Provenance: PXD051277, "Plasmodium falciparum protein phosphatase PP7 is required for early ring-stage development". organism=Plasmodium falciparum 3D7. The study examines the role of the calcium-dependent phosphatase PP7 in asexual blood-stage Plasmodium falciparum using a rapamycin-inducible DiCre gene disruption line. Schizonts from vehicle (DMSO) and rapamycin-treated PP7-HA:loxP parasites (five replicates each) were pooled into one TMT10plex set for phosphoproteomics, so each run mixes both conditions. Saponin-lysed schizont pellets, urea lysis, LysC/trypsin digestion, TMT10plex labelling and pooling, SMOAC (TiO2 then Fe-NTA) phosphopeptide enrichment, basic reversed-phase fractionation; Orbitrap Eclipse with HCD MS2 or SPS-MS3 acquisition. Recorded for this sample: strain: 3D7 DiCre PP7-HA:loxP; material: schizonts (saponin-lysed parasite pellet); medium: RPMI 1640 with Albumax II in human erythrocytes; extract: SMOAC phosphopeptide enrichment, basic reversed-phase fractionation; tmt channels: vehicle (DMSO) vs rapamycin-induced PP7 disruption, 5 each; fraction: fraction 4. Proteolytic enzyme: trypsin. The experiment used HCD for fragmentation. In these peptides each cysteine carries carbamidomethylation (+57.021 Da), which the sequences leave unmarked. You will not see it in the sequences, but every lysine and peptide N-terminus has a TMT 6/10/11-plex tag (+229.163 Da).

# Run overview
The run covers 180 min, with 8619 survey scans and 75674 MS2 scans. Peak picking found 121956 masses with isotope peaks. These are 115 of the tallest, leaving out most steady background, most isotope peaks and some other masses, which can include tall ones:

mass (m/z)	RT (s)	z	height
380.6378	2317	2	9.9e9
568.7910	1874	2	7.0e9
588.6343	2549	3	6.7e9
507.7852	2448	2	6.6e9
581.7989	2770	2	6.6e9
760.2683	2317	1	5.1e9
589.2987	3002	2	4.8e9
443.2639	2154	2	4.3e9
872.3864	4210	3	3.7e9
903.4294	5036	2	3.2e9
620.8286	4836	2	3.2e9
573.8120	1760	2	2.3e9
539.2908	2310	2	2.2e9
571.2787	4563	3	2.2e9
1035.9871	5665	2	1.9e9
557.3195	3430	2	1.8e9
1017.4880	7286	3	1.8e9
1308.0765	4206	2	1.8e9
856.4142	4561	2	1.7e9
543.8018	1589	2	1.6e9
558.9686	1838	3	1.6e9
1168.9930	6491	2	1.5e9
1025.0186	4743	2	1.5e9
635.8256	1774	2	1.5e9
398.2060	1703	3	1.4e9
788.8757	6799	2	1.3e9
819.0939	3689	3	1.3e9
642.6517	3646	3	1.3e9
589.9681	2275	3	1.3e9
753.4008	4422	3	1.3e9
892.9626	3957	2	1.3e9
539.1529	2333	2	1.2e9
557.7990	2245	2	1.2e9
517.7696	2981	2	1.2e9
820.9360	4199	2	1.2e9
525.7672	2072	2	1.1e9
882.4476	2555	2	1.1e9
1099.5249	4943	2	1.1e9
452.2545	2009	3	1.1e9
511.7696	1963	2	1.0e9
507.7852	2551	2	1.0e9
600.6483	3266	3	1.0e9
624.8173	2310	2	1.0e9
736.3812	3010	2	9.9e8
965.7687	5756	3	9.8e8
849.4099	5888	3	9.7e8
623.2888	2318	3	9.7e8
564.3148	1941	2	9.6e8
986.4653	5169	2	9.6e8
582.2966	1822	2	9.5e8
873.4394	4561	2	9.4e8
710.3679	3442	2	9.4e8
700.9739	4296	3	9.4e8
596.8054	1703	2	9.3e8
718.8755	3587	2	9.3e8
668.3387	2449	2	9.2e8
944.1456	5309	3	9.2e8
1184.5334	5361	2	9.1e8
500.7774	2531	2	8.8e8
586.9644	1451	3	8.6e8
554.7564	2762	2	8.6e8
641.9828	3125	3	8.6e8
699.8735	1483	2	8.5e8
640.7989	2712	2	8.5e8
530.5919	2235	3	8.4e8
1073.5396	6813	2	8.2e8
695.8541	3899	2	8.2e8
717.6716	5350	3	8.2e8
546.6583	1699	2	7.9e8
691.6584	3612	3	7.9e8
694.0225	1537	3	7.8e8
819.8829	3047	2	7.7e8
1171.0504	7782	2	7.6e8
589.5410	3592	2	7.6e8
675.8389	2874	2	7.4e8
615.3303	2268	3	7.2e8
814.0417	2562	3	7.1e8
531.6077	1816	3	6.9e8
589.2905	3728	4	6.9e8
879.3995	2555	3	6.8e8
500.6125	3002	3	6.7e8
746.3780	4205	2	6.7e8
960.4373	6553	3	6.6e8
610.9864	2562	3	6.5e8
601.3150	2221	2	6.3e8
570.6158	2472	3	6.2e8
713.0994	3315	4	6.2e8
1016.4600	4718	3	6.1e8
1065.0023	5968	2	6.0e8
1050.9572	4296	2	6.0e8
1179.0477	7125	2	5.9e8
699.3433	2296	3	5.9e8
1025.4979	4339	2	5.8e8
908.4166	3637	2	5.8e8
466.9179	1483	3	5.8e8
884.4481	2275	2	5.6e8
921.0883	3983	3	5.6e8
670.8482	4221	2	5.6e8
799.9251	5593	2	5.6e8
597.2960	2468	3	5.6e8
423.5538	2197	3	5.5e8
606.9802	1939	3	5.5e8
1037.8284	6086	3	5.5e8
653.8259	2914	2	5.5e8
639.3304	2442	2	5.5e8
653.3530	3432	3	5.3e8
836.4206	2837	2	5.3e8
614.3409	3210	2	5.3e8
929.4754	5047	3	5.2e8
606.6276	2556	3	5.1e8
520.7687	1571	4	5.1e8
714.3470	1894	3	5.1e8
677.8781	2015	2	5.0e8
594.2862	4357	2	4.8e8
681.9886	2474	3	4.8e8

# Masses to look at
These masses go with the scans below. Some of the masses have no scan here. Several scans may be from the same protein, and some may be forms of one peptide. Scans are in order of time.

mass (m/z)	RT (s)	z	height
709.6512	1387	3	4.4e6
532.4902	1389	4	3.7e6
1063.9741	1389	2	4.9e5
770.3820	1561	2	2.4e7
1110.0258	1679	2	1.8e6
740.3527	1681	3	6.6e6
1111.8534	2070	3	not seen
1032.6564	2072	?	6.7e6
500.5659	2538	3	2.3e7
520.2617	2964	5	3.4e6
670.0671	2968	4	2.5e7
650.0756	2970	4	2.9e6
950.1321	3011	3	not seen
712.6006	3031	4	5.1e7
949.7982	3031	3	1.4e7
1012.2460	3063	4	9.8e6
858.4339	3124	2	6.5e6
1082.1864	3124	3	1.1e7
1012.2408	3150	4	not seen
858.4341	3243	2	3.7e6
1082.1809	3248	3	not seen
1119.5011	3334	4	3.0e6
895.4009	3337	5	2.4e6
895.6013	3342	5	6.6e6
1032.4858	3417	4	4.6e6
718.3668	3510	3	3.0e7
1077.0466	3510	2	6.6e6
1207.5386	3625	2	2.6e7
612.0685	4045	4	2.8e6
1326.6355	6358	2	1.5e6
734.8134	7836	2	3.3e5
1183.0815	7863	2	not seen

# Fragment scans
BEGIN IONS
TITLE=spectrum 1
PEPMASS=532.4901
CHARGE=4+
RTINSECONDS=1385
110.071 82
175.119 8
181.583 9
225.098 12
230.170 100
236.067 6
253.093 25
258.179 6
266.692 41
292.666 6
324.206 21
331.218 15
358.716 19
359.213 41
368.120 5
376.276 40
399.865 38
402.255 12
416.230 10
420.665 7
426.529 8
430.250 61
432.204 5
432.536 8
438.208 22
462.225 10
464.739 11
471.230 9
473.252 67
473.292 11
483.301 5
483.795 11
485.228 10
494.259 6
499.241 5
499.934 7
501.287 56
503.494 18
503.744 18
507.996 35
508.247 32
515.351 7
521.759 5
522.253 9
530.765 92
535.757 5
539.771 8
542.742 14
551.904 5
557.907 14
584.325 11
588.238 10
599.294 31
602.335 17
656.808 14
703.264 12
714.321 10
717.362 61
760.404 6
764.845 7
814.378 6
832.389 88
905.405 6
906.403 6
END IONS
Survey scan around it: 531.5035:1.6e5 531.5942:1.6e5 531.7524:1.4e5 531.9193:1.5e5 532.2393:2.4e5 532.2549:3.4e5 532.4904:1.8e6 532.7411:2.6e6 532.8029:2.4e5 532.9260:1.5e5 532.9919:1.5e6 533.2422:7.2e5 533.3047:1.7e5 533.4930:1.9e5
Peptide: EAATDDHDNDS(ph)DRK - almost certain
Fragment matches:
110.071	imm H
225.098	internal DH-CO
230.170	tag ion
253.093	internal DH
258.179	y2-NH3 2+
266.692	y2 2+
324.206	y3 2+
331.218	a1
358.716	y4-H3PO4 2+
359.213	b1
368.120	internal DDH
376.276	y1
402.255	a2
416.230	y5-H3PO4 2+
430.250	b2
473.252	y6-H3PO4 2+
473.292	a3
485.228	b7 2+
501.287	b3
507.996	parent-H3PO4 4+
508.247	parent-H3PO4 4+ iso1
515.351	y2-NH3
530.765	y7-H3PO4 2+
542.742	b8 2+
584.325	b4-H2O
599.294	y8-H3PO4 2+
602.335	b4
656.808	y9-H3PO4 2+
714.321	y10-H3PO4 2+
717.362	b5
764.845	y11-H3PO4 2+
814.378	b6-H2O
832.389	b6

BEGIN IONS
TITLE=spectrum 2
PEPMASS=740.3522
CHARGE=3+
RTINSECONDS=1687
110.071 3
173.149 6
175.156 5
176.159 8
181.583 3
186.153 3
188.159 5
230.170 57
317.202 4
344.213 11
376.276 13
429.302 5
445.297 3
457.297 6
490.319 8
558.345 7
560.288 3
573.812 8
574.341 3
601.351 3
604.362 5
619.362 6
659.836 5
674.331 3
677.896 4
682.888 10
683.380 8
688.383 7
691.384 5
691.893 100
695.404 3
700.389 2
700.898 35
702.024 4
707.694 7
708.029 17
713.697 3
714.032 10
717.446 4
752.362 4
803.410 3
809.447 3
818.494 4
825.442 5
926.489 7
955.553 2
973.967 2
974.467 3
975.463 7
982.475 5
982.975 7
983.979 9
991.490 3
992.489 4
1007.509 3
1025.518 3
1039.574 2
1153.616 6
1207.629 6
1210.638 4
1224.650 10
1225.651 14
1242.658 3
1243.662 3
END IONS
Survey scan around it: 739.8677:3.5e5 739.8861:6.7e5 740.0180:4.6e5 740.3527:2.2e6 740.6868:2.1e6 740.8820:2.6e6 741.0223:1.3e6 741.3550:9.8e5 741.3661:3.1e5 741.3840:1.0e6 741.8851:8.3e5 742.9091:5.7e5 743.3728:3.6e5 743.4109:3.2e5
Peptide: SNENKN(deam)GDS(ph)DENK - highly likely
Fragment matches:
230.170	tag ion
317.202	b1
376.276	y1
490.319	y2
560.288	b3
573.812	b6 2+
601.351	y3-H2O
619.362	y3
659.836	b8 2+
674.331	b4
707.694	parent-H3PO4 3+
803.410	y5-H3PO4
975.463	y7-H3PO4

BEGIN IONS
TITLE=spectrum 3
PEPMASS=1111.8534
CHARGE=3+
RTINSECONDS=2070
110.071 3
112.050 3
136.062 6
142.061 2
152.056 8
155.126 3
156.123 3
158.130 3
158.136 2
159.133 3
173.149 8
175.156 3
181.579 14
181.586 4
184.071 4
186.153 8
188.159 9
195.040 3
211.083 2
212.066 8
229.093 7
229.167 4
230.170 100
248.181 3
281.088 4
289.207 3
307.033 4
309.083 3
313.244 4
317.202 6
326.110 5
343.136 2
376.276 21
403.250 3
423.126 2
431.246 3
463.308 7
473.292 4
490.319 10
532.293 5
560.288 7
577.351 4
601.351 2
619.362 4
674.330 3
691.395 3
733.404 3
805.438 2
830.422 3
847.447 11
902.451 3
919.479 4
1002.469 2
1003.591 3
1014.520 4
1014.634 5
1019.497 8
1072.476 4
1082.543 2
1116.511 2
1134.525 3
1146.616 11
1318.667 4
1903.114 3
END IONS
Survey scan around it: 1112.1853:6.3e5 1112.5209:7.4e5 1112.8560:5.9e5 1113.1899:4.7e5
Relative to scan 2, this peptide measures about 1114.50 Da heavier. Recurring here: that scan's b1, b3, b4, y1, y2 and y3.
Peptide: SNENKN(deam)GDS(ph)DENKNGDNNENK - highly likely / SNENKNGDS(ph)DENKN(deam)GDNNENK - less likely
Fragment matches under the best match:
230.170	tag ion
289.207	a1
317.202	b1
376.276	y1
403.250	a2
431.246	b2
473.292	y2-NH3
490.319	y2
532.293	a3
560.288	b3
601.351	y3-H2O
619.362	y3
674.330	b4
733.404	y4
830.422	y5-NH3
847.447	y5
1002.469	y7-NH3
1019.497	y7
1116.511	y8-NH3
1146.616	b6
1318.667	b8

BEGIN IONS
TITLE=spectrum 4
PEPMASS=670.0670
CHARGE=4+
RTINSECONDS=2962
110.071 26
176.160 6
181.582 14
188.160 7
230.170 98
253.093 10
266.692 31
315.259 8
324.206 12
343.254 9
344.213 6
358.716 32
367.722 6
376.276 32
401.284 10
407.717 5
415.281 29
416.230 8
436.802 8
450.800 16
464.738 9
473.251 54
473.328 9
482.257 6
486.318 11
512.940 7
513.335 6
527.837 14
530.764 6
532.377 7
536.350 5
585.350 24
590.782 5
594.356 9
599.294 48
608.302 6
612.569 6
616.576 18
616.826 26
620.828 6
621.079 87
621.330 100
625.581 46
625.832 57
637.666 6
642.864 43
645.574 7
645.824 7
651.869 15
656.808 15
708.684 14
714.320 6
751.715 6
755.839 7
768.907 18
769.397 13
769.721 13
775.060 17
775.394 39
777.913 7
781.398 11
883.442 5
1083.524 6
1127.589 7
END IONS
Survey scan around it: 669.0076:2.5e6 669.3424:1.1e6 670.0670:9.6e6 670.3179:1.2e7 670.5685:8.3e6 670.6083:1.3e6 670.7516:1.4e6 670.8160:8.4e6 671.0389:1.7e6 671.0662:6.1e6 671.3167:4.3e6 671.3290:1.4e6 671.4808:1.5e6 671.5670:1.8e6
Relative to scan 1, this peptide measures about 550.31 Da heavier. Recurring here: scan 1's y1, y2 2+ and y3 2+.
Peptide: IKEAAT(ph)DDHDNDS(ph)DRK - almost certain
Fragment matches:
110.071	imm H
230.170	tag ion
253.093	internal DH
266.692	y2 2+
315.259	a1
324.206	y3 2+
343.254	b1
358.716	y4-H3PO4 2+
376.276	y1
415.281	b3 2+
416.230	y5-H3PO4 2+
450.800	b4 2+
473.251	y6-H3PO4 2+
486.318	b5 2+
527.837	b6-H3PO4 2+
530.764	y7-H3PO4 2+
532.377	y2
585.350	b7-H3PO4 2+
599.294	y8-H3PO4 2+
642.864	b8-H3PO4 2+
645.574	parent-H3PO4 4+
645.824	parent-H3PO4 4+ iso1
656.808	y9-H3PO4 2+
714.320	y10-H3PO4 2+
768.907	b10-H3PO4 2+
883.442	b12-H3PO4 2+

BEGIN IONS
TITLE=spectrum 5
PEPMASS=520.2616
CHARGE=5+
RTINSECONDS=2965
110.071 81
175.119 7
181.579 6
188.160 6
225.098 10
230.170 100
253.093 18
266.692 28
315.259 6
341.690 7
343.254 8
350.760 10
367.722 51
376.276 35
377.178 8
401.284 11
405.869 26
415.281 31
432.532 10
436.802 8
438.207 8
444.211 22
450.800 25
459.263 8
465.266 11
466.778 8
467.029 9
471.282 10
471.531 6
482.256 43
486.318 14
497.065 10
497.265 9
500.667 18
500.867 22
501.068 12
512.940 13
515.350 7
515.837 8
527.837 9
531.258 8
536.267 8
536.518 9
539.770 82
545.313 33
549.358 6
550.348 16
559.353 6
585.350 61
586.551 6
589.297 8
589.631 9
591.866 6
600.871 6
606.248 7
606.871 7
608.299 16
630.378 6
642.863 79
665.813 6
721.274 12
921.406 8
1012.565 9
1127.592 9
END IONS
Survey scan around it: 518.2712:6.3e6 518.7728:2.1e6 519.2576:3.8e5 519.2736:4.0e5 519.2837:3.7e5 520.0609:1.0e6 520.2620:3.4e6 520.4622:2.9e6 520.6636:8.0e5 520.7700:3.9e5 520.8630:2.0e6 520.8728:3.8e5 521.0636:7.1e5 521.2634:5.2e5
Against scan 4, the neutral mass is about 79.97 Da lighter. Recurring here: that scan's b1, b3 2+, b4 2+, b5 2+, y1 and y2 2+.
Peptide: IKEAAT(ph)DDHDNDSDRK - almost certain
Fragment matches:
110.071	imm H
225.098	internal DH-CO
230.170	tag ion
253.093	internal DH
266.692	y2 2+
315.259	a1
343.254	b1
350.760	b2 2+
367.722	y4 2+
376.276	y1
405.869	y8 3+
415.281	b3 2+
444.211	y9 3+
450.800	b4 2+
482.256	y6 2+
486.318	b5 2+
500.667	parent-H3PO4 5+
500.867	parent-H3PO4 5+ iso1
501.068	parent-H3PO4 5+ iso2
515.350	y2-NH3
527.837	b6-H3PO4 2+
531.258	y7-NH3 2+
539.770	y7 2+
585.350	b7-H3PO4 2+
608.299	y8 2+
630.378	y3-NH3
642.863	b8-H3PO4 2+
665.813	y9 2+

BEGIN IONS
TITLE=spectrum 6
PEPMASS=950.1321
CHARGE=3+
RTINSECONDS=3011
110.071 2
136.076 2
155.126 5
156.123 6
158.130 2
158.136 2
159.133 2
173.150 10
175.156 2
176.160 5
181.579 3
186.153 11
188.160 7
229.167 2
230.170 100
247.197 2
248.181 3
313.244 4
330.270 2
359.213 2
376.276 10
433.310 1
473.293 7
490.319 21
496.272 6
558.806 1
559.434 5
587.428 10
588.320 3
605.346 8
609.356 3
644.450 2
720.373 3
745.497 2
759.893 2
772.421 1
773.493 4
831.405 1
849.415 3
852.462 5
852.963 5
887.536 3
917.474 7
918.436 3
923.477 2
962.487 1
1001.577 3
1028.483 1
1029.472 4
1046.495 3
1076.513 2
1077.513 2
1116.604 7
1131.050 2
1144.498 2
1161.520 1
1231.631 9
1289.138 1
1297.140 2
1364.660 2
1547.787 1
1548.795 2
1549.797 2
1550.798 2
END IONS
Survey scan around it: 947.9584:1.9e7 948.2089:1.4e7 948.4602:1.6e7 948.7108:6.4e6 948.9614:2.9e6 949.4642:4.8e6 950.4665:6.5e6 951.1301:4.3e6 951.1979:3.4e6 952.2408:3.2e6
Peptide: KGENNDDKDQS(ph)EDDNK via the M+1 peak - almost certain
Fragment matches:
230.170	tag ion
376.276	y1
473.293	y2-NH3
490.319	y2
558.806	b6 2+
559.434	a1
587.428	b1
588.320	y3-NH3
605.346	y3
644.450	b2
720.373	y4
745.497	a3
759.893	y9-H3PO4 2+
773.493	b3
831.405	y5-H2O
849.415	y5
852.462	b9 2+
852.963	b9 2+ iso1
887.536	b4
918.436	y6-H3PO4
1001.577	b5
1046.495	y7-H3PO4
1116.604	b6
1161.520	y8-H3PO4
1231.631	b7

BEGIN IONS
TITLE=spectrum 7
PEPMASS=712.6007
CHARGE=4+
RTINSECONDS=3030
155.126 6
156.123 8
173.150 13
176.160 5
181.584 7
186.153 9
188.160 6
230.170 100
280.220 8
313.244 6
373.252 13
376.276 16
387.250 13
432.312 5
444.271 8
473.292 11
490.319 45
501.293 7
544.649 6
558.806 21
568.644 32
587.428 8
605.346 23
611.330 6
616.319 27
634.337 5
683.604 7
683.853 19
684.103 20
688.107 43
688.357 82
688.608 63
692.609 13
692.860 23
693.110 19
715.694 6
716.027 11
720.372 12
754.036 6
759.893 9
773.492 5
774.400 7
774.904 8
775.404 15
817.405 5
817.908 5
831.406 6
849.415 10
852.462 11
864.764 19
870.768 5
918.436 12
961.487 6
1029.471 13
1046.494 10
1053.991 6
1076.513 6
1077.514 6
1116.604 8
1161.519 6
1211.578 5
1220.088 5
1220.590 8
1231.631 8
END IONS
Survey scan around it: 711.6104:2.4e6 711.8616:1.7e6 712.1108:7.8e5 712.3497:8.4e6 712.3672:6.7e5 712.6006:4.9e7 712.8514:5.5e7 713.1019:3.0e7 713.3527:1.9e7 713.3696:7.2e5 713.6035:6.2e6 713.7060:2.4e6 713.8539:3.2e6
Peptide: KGENNDDKDQS(ph)EDDNK - almost certain
Fragment matches:
230.170	tag ion
376.276	y1
387.250	b3 2+
444.271	b4 2+
473.292	y2-NH3
490.319	y2
501.293	b5 2+
558.806	b6 2+
568.644	b9 3+
587.428	b1
605.346	y3
611.330	b10 3+
616.319	b7 2+
688.107	parent-H3PO4 4+
688.357	parent-H3PO4 4+ iso1
688.608	parent-H3PO4 4+ iso2
720.372	y4
759.893	y9-H3PO4 2+
773.492	b3
817.405	y10-H3PO4 2+
817.908	y10-H3PO4 2+ iso1
831.406	y5-H2O
849.415	y5
852.462	b9 2+
918.436	y6-H3PO4
1046.494	y7-H3PO4
1116.604	b6
1161.519	y8-H3PO4
1231.631	b7

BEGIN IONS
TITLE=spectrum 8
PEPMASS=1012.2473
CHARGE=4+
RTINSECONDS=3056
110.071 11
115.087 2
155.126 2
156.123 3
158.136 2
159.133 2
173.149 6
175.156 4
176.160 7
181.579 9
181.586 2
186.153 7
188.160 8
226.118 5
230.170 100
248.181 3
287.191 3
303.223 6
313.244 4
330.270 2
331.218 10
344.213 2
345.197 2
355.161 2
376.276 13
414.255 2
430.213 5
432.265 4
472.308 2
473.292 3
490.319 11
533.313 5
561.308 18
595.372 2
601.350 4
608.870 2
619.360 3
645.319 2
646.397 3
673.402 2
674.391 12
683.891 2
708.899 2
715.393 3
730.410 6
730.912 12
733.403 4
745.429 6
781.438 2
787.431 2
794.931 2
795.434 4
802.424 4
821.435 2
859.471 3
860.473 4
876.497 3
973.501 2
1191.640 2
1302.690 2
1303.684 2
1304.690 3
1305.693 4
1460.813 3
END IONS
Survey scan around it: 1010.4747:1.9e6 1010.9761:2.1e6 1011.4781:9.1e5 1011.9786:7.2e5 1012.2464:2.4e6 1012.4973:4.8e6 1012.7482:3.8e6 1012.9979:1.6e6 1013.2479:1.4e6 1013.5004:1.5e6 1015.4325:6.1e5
Peptide: TTELANKQDEPQEENGNEDTSKS(ph)NENK - highly likely / TTELANKQDEPQEENGNEDTS(ph)KSNENK - less likely / TTELANKQDEPQEENGNEDT(ph)SKSNENK - less likely
The fragments leave the site open.
Fragment matches under the best match:
230.170	tag ion
303.223	a1
331.218	b1
355.161	internal EPQ
376.276	y1
414.255	b2-H2O
432.265	b2
472.308	y2-H2O
473.292	y2-NH3
490.319	y2
533.313	a3
561.308	b3
601.350	y3-H2O
608.870	b7 2+
619.360	y3
646.397	a4
674.391	b4
715.393	y4-H2O
730.410	b9 2+
733.403	y4
745.429	b5
794.931	b10 2+
795.434	b10 2+ iso1
802.424	y5-H3PO4
859.471	b6

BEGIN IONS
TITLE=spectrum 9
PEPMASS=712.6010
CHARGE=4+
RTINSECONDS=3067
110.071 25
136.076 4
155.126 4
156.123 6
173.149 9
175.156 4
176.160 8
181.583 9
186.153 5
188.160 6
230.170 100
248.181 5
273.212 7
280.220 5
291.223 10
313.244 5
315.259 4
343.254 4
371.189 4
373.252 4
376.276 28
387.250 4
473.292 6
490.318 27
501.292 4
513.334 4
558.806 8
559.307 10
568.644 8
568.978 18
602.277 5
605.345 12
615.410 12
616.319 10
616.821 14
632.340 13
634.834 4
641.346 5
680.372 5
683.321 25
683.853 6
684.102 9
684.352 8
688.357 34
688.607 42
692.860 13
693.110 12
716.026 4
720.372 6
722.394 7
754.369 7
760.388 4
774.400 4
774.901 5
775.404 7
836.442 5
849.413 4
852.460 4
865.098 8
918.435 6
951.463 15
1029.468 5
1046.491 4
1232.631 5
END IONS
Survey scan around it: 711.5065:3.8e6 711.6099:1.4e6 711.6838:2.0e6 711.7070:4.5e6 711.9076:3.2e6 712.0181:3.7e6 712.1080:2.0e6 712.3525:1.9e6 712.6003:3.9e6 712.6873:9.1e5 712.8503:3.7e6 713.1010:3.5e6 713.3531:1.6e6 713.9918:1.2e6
The same precursor as scan 7. Shared peaks include that scan's b7 2+, b9 2+, b9 3+, y1, y2, y3, y4 and y5.
Peptide: KGENNDDKDQS(ph)EDDNK - almost certain
Fragment matches:
230.170	tag ion
376.276	y1
387.250	b3 2+
473.292	y2-NH3
490.318	y2
501.292	b5 2+
558.806	b6 2+
559.307	b6 2+ iso1
568.644	b9 3+
605.345	y3
616.319	b7 2+
616.821	b7 2+ iso1
720.372	y4
849.413	y5
852.460	b9 2+
918.435	y6-H3PO4
1046.491	y7-H3PO4

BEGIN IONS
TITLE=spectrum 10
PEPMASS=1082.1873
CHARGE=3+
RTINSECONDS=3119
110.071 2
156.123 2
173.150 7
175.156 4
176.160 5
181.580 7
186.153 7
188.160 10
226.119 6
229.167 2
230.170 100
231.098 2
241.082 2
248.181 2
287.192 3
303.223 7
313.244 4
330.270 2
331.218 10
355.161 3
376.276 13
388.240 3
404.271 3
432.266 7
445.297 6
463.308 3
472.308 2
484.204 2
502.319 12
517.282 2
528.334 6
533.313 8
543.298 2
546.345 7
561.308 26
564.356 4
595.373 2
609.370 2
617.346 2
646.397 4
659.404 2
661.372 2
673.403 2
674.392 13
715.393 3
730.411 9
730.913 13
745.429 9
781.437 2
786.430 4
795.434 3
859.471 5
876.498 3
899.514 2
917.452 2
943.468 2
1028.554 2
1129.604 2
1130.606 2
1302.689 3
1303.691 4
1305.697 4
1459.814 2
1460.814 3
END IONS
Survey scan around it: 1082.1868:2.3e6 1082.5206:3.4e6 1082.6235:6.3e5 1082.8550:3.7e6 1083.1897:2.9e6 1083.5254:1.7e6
Against scan 8, this peptide measures about 801.42 Da lighter. The peaks in common include that scan's b1, b2, b3, b4, b5, b6, b9 2+ and y1.
Peptide: TTELANKQDEPQEENGNEDT(ph)SK - about even / TTELANKQDEPQEENGNEDTS(ph)K - about even
The fragments leave the site open.
Fragment matches under the best match:
230.170	tag ion
303.223	a1
331.218	b1
355.161	internal EPQ
376.276	y1
404.271	a2
432.266	b2
445.297	y2-H2O
463.308	y2
484.204	internal EPQE
533.313	a3
543.298	b3-H2O
546.345	y3-H3PO4
561.308	b3
646.397	a4
661.372	y4-H3PO4
674.392	b4
715.393	internal NKQD
730.411	b9 2+
730.913	b9 2+ iso1
745.429	b5
859.471	b6
1459.814	b9
1460.814	b9 iso1

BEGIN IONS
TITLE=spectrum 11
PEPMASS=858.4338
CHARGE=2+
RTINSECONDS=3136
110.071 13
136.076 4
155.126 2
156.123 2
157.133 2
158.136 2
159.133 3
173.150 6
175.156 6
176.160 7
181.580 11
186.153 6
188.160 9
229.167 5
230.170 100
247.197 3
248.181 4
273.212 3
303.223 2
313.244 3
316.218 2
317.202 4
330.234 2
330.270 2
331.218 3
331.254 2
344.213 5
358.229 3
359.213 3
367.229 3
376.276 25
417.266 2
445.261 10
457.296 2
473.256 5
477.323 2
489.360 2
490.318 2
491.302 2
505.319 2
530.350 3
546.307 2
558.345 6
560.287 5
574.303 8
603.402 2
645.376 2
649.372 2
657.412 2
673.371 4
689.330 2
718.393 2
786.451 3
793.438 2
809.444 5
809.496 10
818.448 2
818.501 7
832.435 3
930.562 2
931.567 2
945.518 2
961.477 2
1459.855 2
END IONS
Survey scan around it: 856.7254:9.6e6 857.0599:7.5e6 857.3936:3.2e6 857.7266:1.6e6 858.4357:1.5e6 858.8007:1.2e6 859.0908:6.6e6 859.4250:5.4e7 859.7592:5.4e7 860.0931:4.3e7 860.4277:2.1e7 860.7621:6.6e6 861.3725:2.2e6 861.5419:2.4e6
Peptide: NETVLNS(ph)SGEK - highly likely
Fragment matches:
230.170	tag ion
316.218	a1
344.213	b1
376.276	y1
445.261	a2
473.256	b2
505.319	y2
546.307	a3
574.303	b3
645.376	a4
649.372	y4
673.371	b4
718.393	y5-H3PO4
786.451	b5
809.444	parent-H3PO4 2+
832.435	y6-H3PO4
945.518	y7-H3PO4

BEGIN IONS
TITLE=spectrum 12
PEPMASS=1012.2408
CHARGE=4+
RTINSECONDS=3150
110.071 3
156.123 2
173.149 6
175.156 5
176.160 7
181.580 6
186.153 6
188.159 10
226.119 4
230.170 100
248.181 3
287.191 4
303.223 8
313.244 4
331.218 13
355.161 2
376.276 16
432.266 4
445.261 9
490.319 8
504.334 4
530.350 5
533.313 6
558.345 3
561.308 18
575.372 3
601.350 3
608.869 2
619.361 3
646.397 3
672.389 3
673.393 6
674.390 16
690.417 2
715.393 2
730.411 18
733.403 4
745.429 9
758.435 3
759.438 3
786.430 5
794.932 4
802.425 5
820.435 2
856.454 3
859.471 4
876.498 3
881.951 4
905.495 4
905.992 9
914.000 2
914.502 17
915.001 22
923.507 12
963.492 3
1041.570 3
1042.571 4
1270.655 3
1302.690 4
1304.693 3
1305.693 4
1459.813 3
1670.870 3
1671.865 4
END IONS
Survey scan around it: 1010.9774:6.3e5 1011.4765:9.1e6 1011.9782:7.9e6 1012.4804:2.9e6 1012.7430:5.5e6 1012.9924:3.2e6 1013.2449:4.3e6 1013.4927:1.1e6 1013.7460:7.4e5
Peptide: TTELANKQDEPQEENGNEDTS(ph)KSNENK - less likely / TTELANKQDEPQEENGNEDTSKS(ph)NENK - less likely / TTELANKQDEPQEENGNEDT(ph)SKSNENK - less likely
The fragments leave the site open.
Fragment matches under the best match:
230.170	tag ion
303.223	a1
331.218	b1
355.161	internal EPQ
376.276	y1
432.266	b2
490.319	y2
533.313	a3
561.308	b3
601.350	y3-H2O
608.869	b7 2+
619.361	y3
646.397	a4
674.390	b4
715.393	y4-H2O
730.411	b9 2+
733.403	y4
745.429	b5
794.932	b10 2+
802.425	y5-H2O
820.435	y5
859.471	b6
881.951	y12-H3PO4 2+
963.492	b13-NH3 2+
1459.813	b9

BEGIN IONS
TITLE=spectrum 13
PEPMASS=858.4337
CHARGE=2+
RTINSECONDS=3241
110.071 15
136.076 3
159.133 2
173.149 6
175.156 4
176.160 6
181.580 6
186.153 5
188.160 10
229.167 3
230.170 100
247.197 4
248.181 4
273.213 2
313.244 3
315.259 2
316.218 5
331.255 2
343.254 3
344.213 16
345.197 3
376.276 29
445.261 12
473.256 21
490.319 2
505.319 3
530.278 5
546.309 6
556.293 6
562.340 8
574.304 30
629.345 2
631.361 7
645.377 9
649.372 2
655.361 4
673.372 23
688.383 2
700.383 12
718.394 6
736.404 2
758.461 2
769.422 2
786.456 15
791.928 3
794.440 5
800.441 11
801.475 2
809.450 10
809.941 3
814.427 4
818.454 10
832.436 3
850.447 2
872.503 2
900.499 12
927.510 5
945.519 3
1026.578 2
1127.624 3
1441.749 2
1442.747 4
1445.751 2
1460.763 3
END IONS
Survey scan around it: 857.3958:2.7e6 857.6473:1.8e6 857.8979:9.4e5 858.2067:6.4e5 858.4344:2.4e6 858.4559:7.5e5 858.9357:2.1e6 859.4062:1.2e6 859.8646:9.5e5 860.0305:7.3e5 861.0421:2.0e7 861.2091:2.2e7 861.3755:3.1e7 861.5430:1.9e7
Same precursor as scan 11, but 2 min later. The peaks in common include scan 11's b1, b2, b3, b4, b5, y1, y2 and y4.
Peptide: NETVLNS(ph)SGEK - more likely than not / NETVLNSS(ph)GEK - less likely
The fragments leave the site open.
Fragment matches under the best match:
230.170	tag ion
316.218	a1
344.213	b1
376.276	y1
445.261	a2
473.256	b2
505.319	y2
546.309	a3
556.293	b3-H2O
562.340	y3
574.304	b3
631.361	y4-H2O
645.377	a4
649.372	y4
655.361	b4-H2O
673.372	b4
718.394	y5-H3PO4
758.461	a5
786.456	b5
809.450	parent-H3PO4 2+
832.436	y6-H3PO4
872.503	a6
900.499	b6
945.519	y7-H3PO4

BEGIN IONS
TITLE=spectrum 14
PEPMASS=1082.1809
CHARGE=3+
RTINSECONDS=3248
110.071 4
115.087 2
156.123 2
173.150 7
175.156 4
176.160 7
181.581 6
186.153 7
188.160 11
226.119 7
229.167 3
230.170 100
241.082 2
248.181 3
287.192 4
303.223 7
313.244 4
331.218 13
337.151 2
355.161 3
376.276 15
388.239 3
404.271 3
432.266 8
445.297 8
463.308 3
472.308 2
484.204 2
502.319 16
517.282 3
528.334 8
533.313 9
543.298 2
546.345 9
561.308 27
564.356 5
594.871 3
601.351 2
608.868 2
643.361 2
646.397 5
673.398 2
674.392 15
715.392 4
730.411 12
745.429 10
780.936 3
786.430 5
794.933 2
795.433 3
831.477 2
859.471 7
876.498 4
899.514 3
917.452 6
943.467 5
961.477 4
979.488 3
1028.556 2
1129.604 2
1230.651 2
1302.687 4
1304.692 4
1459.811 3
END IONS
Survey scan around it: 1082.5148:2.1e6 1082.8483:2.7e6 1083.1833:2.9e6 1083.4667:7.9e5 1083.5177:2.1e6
Compared with scan 8, this peptide measures about 801.44 Da lighter. Recurring here: that scan's b3, b4, b5, b6, b7 2+, b9 2+, b10 2+ and y1.
Peptide: TTELANKQDEPQEENGNEDT(ph)SK - about even / TTELANKQDEPQEENGNEDTS(ph)K - about even
The fragments leave the site open.
Fragment matches under the best match:
230.170	tag ion
303.223	a1
331.218	b1
337.151	internal EPQ-H2O
355.161	internal EPQ
376.276	y1
404.271	a2
432.266	b2
445.297	y2-H2O
463.308	y2
484.204	internal EPQE
533.313	a3
543.298	b3-H2O
546.345	y3-H3PO4
561.308	b3
601.351	internal KQD
608.868	b7 2+
646.397	a4
674.392	b4
715.392	internal NKQD
730.411	b9 2+
745.429	b5
794.933	b10 2+
795.433	b10 2+ iso1
831.477	a6
859.471	b6
961.477	y7-H3PO4
1459.811	b9

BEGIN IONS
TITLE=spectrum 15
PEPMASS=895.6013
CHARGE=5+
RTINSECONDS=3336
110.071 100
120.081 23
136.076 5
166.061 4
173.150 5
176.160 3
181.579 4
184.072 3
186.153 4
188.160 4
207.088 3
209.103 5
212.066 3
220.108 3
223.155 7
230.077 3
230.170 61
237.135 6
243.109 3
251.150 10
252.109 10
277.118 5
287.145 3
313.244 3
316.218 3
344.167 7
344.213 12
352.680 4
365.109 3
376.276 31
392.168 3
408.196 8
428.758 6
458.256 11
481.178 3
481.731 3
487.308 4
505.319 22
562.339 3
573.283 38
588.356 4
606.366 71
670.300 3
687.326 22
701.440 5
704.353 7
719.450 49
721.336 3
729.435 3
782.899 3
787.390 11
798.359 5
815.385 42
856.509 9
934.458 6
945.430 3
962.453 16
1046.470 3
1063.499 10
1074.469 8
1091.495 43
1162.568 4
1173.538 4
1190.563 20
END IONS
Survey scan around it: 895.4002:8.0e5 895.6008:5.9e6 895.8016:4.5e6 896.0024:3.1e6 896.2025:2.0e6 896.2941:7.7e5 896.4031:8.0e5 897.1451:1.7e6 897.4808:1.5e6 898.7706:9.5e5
Peptide: NNDNQFEVHNNDNDDDKNQYEEDS(ph)NAHLTEK via the M+1 peak - about even / NNDNQFEVHNNDNDDDKNQY(ph)EEDSNAHLTEK via the M+1 peak - about even
The fragments leave the site open.
Fragment matches under the best match:
110.071	imm H
120.081	imm F
136.076	imm Y
209.103	internal AH
223.155	internal HL-CO
230.077	internal ND
230.170	tag ion
237.135	internal VH
243.109	internal NQ
251.150	internal HL
252.109	internal HN
277.118	internal FE
316.218	a1
344.213	b1
376.276	y1
428.758	y5 2+
458.256	b2
481.178	internal HNND
487.308	y2-H2O
505.319	y2
573.283	b3
588.356	y3-H2O
606.366	y3
670.300	b4-NH3
687.326	b4
701.440	y4-H2O
719.450	y4
721.336	b10 2+
787.390	a5
798.359	b5-NH3
815.385	b5
856.509	y5
934.458	a6
945.430	b6-NH3
962.453	b6
1063.499	a7
1074.469	b7-NH3
1091.495	b7
1162.568	a8
1173.538	b8-NH3
1190.563	b8

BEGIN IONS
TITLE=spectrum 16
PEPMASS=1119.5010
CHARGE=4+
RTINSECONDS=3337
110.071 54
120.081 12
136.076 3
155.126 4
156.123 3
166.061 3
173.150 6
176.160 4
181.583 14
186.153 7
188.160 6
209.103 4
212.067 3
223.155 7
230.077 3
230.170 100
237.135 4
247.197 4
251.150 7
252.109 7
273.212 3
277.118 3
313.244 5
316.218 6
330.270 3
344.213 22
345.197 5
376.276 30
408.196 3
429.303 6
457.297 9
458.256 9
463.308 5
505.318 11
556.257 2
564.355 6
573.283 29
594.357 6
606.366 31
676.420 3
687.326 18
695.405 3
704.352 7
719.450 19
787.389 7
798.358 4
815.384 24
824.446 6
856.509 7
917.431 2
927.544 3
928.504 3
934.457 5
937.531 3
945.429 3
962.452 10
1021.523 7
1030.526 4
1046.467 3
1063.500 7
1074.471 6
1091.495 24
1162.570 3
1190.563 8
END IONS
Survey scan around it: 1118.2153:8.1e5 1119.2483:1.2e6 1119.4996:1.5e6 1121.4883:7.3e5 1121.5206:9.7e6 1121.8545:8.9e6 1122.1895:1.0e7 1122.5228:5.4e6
Peptide: NNDNQFEVHNNDNDDDKNQY(ph)EEDSNAHLTEK via the M+2 peak - about even / NNDNQFEVHNNDNDDDKNQYEEDS(ph)NAHLTEK via the M+2 peak - less likely
The fragments leave the site open.
Fragment matches under the best match:
110.071	imm H
120.081	imm F
136.076	imm Y
209.103	internal AH
223.155	internal HL-CO
230.077	internal ND
230.170	tag ion
237.135	internal VH
251.150	internal HL
252.109	internal HN
277.118	internal FE
316.218	a1
344.213	b1
376.276	y1
458.256	b2
505.318	y2
556.257	b3-NH3
573.283	b3
606.366	y3
687.326	b4
719.450	y4
787.389	a5
798.358	b5-NH3
815.384	b5
856.509	y5
927.544	y6
934.457	a6
945.429	b6-NH3
962.452	b6
1063.500	a7
1074.471	b7-NH3
1091.495	b7
1162.570	a8
1190.563	b8

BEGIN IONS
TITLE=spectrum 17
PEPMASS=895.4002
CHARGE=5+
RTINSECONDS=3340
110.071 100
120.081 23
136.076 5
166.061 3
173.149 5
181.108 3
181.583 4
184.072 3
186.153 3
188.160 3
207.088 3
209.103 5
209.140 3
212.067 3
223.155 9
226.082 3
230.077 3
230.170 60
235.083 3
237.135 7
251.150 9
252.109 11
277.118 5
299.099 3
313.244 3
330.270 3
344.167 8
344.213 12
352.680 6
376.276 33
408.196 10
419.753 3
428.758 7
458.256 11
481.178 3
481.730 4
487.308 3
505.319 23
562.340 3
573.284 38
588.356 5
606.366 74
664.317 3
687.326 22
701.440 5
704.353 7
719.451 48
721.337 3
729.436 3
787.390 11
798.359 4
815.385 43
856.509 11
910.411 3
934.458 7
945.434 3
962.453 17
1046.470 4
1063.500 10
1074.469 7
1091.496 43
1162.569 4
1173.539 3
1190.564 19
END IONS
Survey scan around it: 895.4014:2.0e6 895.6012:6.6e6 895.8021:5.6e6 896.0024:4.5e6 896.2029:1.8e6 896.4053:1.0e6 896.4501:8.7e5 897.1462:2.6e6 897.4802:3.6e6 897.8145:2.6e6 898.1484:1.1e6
Peptide: NNDNQFEVHNNDNDDDKNQYEEDS(ph)NAHLTEK - about even / NNDNQFEVHNNDNDDDKNQY(ph)EEDSNAHLTEK - about even
The fragments leave the site open.
Fragment matches under the best match:
110.071	imm H
120.081	imm F
136.076	imm Y
181.108	internal AH-CO
209.103	internal AH
209.140	internal VH-CO
223.155	internal HL-CO
230.077	internal ND
230.170	tag ion
237.135	internal VH
251.150	internal HL
252.109	internal HN
277.118	internal FE
344.213	b1
376.276	y1
419.753	y5-H2O 2+
428.758	y5 2+
458.256	b2
481.178	internal HNND
487.308	y2-H2O
505.319	y2
573.284	b3
588.356	y3-H2O
606.366	y3
664.317	b9 2+
687.326	b4
701.440	y4-H2O
719.451	y4
721.337	b10 2+
787.390	a5
798.359	b5-NH3
815.385	b5
856.509	y5
910.411	b19 3+
934.458	a6
945.434	b6-NH3
962.453	b6
1063.500	a7
1074.469	b7-NH3
1091.496	b7
1162.569	a8
1173.539	b8-NH3
1190.564	b8

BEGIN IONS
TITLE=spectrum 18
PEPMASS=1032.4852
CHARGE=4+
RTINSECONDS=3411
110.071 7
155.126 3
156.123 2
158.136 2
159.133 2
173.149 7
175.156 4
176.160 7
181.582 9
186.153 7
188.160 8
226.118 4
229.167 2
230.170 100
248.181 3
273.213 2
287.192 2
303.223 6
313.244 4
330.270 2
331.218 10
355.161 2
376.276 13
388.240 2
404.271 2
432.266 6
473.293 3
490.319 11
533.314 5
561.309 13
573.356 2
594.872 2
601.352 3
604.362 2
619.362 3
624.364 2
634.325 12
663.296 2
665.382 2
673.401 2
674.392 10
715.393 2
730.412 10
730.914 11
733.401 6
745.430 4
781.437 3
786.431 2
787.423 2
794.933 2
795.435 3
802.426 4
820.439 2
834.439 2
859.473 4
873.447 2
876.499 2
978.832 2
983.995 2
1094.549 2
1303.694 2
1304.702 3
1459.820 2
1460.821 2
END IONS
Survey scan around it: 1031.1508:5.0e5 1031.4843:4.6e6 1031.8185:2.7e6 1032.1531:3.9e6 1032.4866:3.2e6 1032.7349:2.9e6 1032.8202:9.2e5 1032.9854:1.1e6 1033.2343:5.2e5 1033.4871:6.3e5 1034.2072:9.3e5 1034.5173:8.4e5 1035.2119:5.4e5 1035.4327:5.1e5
Against scan 8, the neutral mass is about 80.95 Da heavier. Recurring here: scan 8's b5, b6, b9 2+, b10 2+, y1, y2, y3 and y4.
Peptide: TTELANKQDEPQEEN(deam)GNEDT(ph)S(ph)KSNENK - about even / TTELANKQDEPQEENGN(deam)EDT(ph)S(ph)KSNENK - less likely / TTELANKQDEPQEENGNEDT(ph)SKS(ph)NENK via the M+1 peak - less likely / TTELANKQDEPQEENGNEDT(ph)S(ph)KSNENK via the M+1 peak - less likely
Fragment matches under the best match:
230.170	tag ion
303.223	a1
331.218	b1
355.161	internal EPQ
376.276	y1
404.271	a2
432.266	b2
473.293	y2-NH3
490.319	y2
533.314	a3
561.309	b3
601.352	y3-H2O
619.362	y3
674.392	b4
715.393	y4-H2O
730.412	b9 2+
730.914	b9 2+ iso1
733.401	y4
745.430	b5
794.933	b10 2+
795.435	b10 2+ iso1
802.426	y5-H2O
820.439	y5
859.473	b6
1459.820	b9
1460.821	b9 iso1

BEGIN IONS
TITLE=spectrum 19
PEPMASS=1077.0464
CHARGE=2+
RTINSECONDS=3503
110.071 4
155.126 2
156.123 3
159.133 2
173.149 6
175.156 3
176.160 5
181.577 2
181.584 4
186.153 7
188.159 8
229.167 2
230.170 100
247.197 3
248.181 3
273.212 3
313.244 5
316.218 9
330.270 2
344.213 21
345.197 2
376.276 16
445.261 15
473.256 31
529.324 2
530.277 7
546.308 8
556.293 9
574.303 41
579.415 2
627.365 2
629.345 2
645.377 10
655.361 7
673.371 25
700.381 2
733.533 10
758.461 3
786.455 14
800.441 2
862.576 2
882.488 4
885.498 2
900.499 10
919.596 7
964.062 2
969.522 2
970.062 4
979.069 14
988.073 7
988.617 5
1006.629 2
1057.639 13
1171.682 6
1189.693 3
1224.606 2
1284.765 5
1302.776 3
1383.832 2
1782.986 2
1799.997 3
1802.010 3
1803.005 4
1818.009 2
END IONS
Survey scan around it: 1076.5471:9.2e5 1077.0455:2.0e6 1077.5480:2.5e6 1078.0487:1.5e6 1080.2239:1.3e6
Relative to scan 11, the neutral mass is about 437.23 Da heavier. Recurring here: that scan's b1, b2, b3, b4, b5 and y1.
Peptide: NETVLNS(ph)S(ph)GEKK - almost certain
Fragment matches:
230.170	tag ion
316.218	a1
344.213	b1
376.276	y1
445.261	a2
473.256	b2
546.308	a3
556.293	b3-H2O
574.303	b3
645.377	a4
655.361	b4-H2O
673.371	b4
733.533	y2
758.461	a5
786.455	b5
862.576	y3
882.488	b6-H2O
900.499	b6
919.596	y4
969.522	b7-H3PO4
988.617	y5-H3PO4

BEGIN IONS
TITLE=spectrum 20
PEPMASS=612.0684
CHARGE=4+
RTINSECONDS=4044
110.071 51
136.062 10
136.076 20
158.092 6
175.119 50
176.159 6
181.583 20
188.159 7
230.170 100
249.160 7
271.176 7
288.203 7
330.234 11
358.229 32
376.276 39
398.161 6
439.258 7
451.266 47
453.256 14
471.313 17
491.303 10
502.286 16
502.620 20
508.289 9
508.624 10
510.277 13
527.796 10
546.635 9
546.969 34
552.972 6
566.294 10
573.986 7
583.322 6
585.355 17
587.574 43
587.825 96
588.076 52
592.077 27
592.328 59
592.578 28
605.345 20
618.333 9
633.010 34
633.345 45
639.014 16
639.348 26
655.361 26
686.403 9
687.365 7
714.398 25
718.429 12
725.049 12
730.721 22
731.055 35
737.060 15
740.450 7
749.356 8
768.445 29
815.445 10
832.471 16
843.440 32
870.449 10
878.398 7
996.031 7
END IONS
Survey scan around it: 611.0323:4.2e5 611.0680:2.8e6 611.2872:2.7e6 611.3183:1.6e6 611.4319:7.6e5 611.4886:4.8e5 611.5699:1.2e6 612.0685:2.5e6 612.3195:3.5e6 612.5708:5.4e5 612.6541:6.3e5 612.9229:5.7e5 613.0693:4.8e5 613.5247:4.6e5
Peptide: QLNEEIRKENS(ph)DYIR - almost certain
Fragment matches:
136.076	imm Y
158.092	y1-NH3
175.119	y1
230.170	tag ion
271.176	y2-NH3
288.203	y2
330.234	a1
358.229	b1
451.266	y3
471.313	b2
566.294	y4
585.355	b3
587.574	parent-H3PO4 4+
587.825	parent-H3PO4 4+ iso1
588.076	parent-H3PO4 4+ iso2
618.333	y8-H3PO4 2+
686.403	a4
714.398	b4
749.356	y6-H3PO4
815.445	a5
843.440	b5
878.398	y7-H3PO4

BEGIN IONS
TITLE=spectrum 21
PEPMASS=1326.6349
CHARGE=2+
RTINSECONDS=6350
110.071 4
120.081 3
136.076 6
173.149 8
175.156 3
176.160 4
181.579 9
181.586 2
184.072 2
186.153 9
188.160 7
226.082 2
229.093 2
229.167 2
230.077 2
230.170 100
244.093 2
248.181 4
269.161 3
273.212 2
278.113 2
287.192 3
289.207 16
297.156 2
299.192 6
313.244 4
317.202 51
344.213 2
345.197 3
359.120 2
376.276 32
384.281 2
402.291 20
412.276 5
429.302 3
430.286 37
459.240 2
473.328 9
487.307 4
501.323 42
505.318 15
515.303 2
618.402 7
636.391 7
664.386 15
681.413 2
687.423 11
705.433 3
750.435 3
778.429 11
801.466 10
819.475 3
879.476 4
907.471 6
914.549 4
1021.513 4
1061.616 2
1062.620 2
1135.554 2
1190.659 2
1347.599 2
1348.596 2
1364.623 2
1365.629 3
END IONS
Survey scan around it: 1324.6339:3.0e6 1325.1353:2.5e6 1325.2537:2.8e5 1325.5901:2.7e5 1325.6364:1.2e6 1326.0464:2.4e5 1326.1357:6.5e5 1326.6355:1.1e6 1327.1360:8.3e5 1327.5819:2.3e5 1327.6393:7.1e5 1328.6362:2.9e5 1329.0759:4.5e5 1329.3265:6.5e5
Peptide: SIAYNENNNDEFLNS(ph)IEK - almost certain
Fragment matches:
120.081	imm F
136.076	imm Y
226.082	internal NE-H2O
229.093	internal NN
230.077	internal ND
230.170	tag ion
244.093	internal NE
278.113	internal YN
289.207	a1
317.202	b1
359.120	internal NDE
376.276	y1
402.291	a2
412.276	b2-H2O
430.286	b2
473.328	a3
487.307	y2-H2O
501.323	b3
505.318	y2
618.402	y3
636.391	a4
664.386	b4
687.423	y4-H3PO4
750.435	a5
778.429	b5
801.466	y5-H3PO4
879.476	a6
907.471	b6
914.549	y6-H3PO4
1021.513	b7
1061.616	y7-H3PO4
1062.620	y7-H3PO4 iso1
1135.554	b8
1190.659	y8-H3PO4
1347.599	b10-NH3
1348.596	b10-NH3 iso1
1364.623	b10
1365.629	b10 iso1

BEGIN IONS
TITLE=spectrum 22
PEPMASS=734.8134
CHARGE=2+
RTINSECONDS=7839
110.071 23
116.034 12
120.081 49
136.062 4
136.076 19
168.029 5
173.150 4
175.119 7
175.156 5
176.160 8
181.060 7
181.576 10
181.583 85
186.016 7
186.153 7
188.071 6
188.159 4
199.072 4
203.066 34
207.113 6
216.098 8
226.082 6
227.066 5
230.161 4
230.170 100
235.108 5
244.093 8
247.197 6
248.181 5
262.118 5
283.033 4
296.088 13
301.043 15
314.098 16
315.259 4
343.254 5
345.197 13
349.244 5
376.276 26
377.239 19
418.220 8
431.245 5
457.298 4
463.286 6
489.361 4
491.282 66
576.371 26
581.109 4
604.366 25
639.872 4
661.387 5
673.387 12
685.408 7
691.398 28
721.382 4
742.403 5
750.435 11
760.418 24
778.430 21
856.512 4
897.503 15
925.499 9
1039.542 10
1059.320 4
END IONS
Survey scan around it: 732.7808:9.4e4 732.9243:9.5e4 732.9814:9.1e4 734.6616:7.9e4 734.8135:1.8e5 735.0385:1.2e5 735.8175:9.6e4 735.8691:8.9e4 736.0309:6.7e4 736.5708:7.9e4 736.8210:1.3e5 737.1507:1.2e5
Peptide: FNISSFNEDS(ph) - almost certain
Fragment matches:
120.081	imm F
186.016	y1
203.066	y2-H3PO4
207.113	internal SF-CO
216.098	internal NE-CO
226.082	internal NE-H2O
230.170	tag ion
235.108	internal SF
244.093	internal NE
262.118	internal FN
283.033	y2-H2O
301.043	y2
349.244	a1
377.239	b1
463.286	a2
491.282	b2
576.371	a3
604.366	b3
673.387	b4-H2O
691.398	b4
750.435	a5
760.418	b5-H2O
778.430	b5
897.503	a6
925.499	b6
1039.542	b7

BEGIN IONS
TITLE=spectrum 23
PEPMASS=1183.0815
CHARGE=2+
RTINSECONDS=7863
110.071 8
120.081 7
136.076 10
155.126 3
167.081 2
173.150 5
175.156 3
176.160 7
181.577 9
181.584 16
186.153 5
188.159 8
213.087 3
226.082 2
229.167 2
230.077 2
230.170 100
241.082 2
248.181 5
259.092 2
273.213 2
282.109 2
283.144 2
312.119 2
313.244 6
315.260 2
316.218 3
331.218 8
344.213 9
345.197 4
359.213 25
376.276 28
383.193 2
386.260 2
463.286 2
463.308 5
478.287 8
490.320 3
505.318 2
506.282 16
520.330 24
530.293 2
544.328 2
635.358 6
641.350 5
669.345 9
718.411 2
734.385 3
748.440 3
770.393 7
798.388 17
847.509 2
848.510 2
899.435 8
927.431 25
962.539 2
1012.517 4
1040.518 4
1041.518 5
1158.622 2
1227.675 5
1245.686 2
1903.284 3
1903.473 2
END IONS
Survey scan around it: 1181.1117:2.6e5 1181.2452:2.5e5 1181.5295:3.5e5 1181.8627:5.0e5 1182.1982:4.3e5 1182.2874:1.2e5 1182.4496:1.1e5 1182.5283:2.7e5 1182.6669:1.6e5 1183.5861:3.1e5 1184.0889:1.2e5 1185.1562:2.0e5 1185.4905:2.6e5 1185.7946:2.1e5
Peptide: EFYEEIPS(ph)VDVIDGSK - almost certain
Fragment matches:
120.081	imm F
136.076	imm Y
230.170	tag ion
241.082	internal EE-H2O
259.092	internal EE
331.218	a1
359.213	b1
376.276	y1
463.308	y2
478.287	a2
506.282	b2
520.330	y3
635.358	y4
641.350	a3
669.345	b3
748.440	y5
770.393	a4
798.388	b4
847.509	y6
899.435	a5
927.431	b5
962.539	y7
1012.517	a6
1040.518	b6
1227.675	y10-H3PO4

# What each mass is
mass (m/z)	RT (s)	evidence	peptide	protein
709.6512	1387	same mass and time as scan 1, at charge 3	EAATDDHDNDS(ph)DRK	THUMP domain-containing protein (Q8I4U3)
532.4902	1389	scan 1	EAATDDHDNDS(ph)DRK	THUMP domain-containing protein (Q8I4U3)
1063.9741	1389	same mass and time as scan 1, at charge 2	EAATDDHDNDS(ph)DRK	THUMP domain-containing protein (Q8I4U3)
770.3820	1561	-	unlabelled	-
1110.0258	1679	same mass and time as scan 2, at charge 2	SNENKN(deam)GDS(ph)DENK	THUMP domain-containing protein (Q8I4U3)
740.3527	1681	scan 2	SNENKN(deam)GDS(ph)DENK	THUMP domain-containing protein (Q8I4U3)
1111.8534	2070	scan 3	SNENKN(deam)GDS(ph)DENKNGDNNENK	THUMP domain-containing protein (Q8I4U3)
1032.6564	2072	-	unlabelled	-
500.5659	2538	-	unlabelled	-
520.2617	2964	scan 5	IKEAAT(ph)DDHDNDSDRK	THUMP domain-containing protein (Q8I4U3)
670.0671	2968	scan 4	IKEAAT(ph)DDHDNDS(ph)DRK	THUMP domain-containing protein (Q8I4U3)
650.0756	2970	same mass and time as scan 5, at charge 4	IKEAAT(ph)DDHDNDSDRK	THUMP domain-containing protein (Q8I4U3)
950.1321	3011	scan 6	KGENNDDKDQS(ph)EDDNK via the M+1 peak	Uncharacterized protein (A0A5K1K826)
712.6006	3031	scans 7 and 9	KGENNDDKDQS(ph)EDDNK	Uncharacterized protein (A0A5K1K826)
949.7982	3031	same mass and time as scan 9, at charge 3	KGENNDDKDQS(ph)EDDNK	Uncharacterized protein (A0A5K1K826)
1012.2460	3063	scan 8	TTELANKQDEPQEENGNEDTSKS(ph)NENK (site uncertain)	THUMP domain-containing protein (Q8I4U3)
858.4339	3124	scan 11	NETVLNS(ph)SGEK	THUMP domain-containing protein (Q8I4U3)
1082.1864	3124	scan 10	TTELANKQDEPQEENGNEDT(ph)SK (site uncertain)	THUMP domain-containing protein (Q8I4U3)
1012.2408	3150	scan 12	TTELANKQDEPQEENGNEDTS(ph)KSNENK (site uncertain)	THUMP domain-containing protein (Q8I4U3)
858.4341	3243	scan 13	NETVLNS(ph)SGEK (site uncertain)	THUMP domain-containing protein (Q8I4U3)
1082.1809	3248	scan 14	TTELANKQDEPQEENGNEDT(ph)SK (site uncertain)	THUMP domain-containing protein (Q8I4U3)
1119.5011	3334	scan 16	NNDNQFEVHNNDNDDDKNQY(ph)EEDSNAHLTEK via the M+2 peak (site uncertain)	Uncharacterized protein (A0A5K1K826)
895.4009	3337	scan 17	NNDNQFEVHNNDNDDDKNQYEEDS(ph)NAHLTEK (site uncertain)	Uncharacterized protein (A0A5K1K826)
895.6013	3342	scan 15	NNDNQFEVHNNDNDDDKNQYEEDS(ph)NAHLTEK via the M+1 peak (site uncertain)	Uncharacterized protein (A0A5K1K826)
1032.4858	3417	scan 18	TTELANKQDEPQEEN(deam)GNEDT(ph)S(ph)KSNENK (uncertain)	THUMP domain-containing protein (Q8I4U3), if the peptide is right
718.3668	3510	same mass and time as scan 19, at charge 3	NETVLNS(ph)S(ph)GEKK	THUMP domain-containing protein (Q8I4U3)
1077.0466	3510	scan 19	NETVLNS(ph)S(ph)GEKK	THUMP domain-containing protein (Q8I4U3)
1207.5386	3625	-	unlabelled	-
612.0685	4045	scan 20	QLNEEIRKENS(ph)DYIR	THUMP domain-containing protein (Q8I4U3)
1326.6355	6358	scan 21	SIAYNENNNDEFLNS(ph)IEK	Uncharacterized protein (A0A5K1K826)
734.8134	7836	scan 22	FNISSFNEDS(ph)	THUMP domain-containing protein (Q8I4U3)
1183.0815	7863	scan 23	EFYEEIPS(ph)VDVIDGSK	Uncharacterized protein (A0A5K1K826)

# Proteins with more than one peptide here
- Scans 1, 2, 3, 4, 5, 8, 10, 11, 12, 13, 14, 19, 20 and 22: 10 peptides of THUMP domain-containing protein (PF3D7_1249100, Q8I4U3). These scans cover residues 72-87, 94-108, 210-252, 306-317 and 383-392 of its 392 residues. Scan 18 may belong here too.
- Scans 6, 7, 9, 15, 16, 17, 21 and 23: 4 peptides of Uncharacterized protein (PF3D7_1319400, A0A5K1K826). These scans cover residues 95-110, 247-264, 372-402 and 722-737 of its 1070 residues.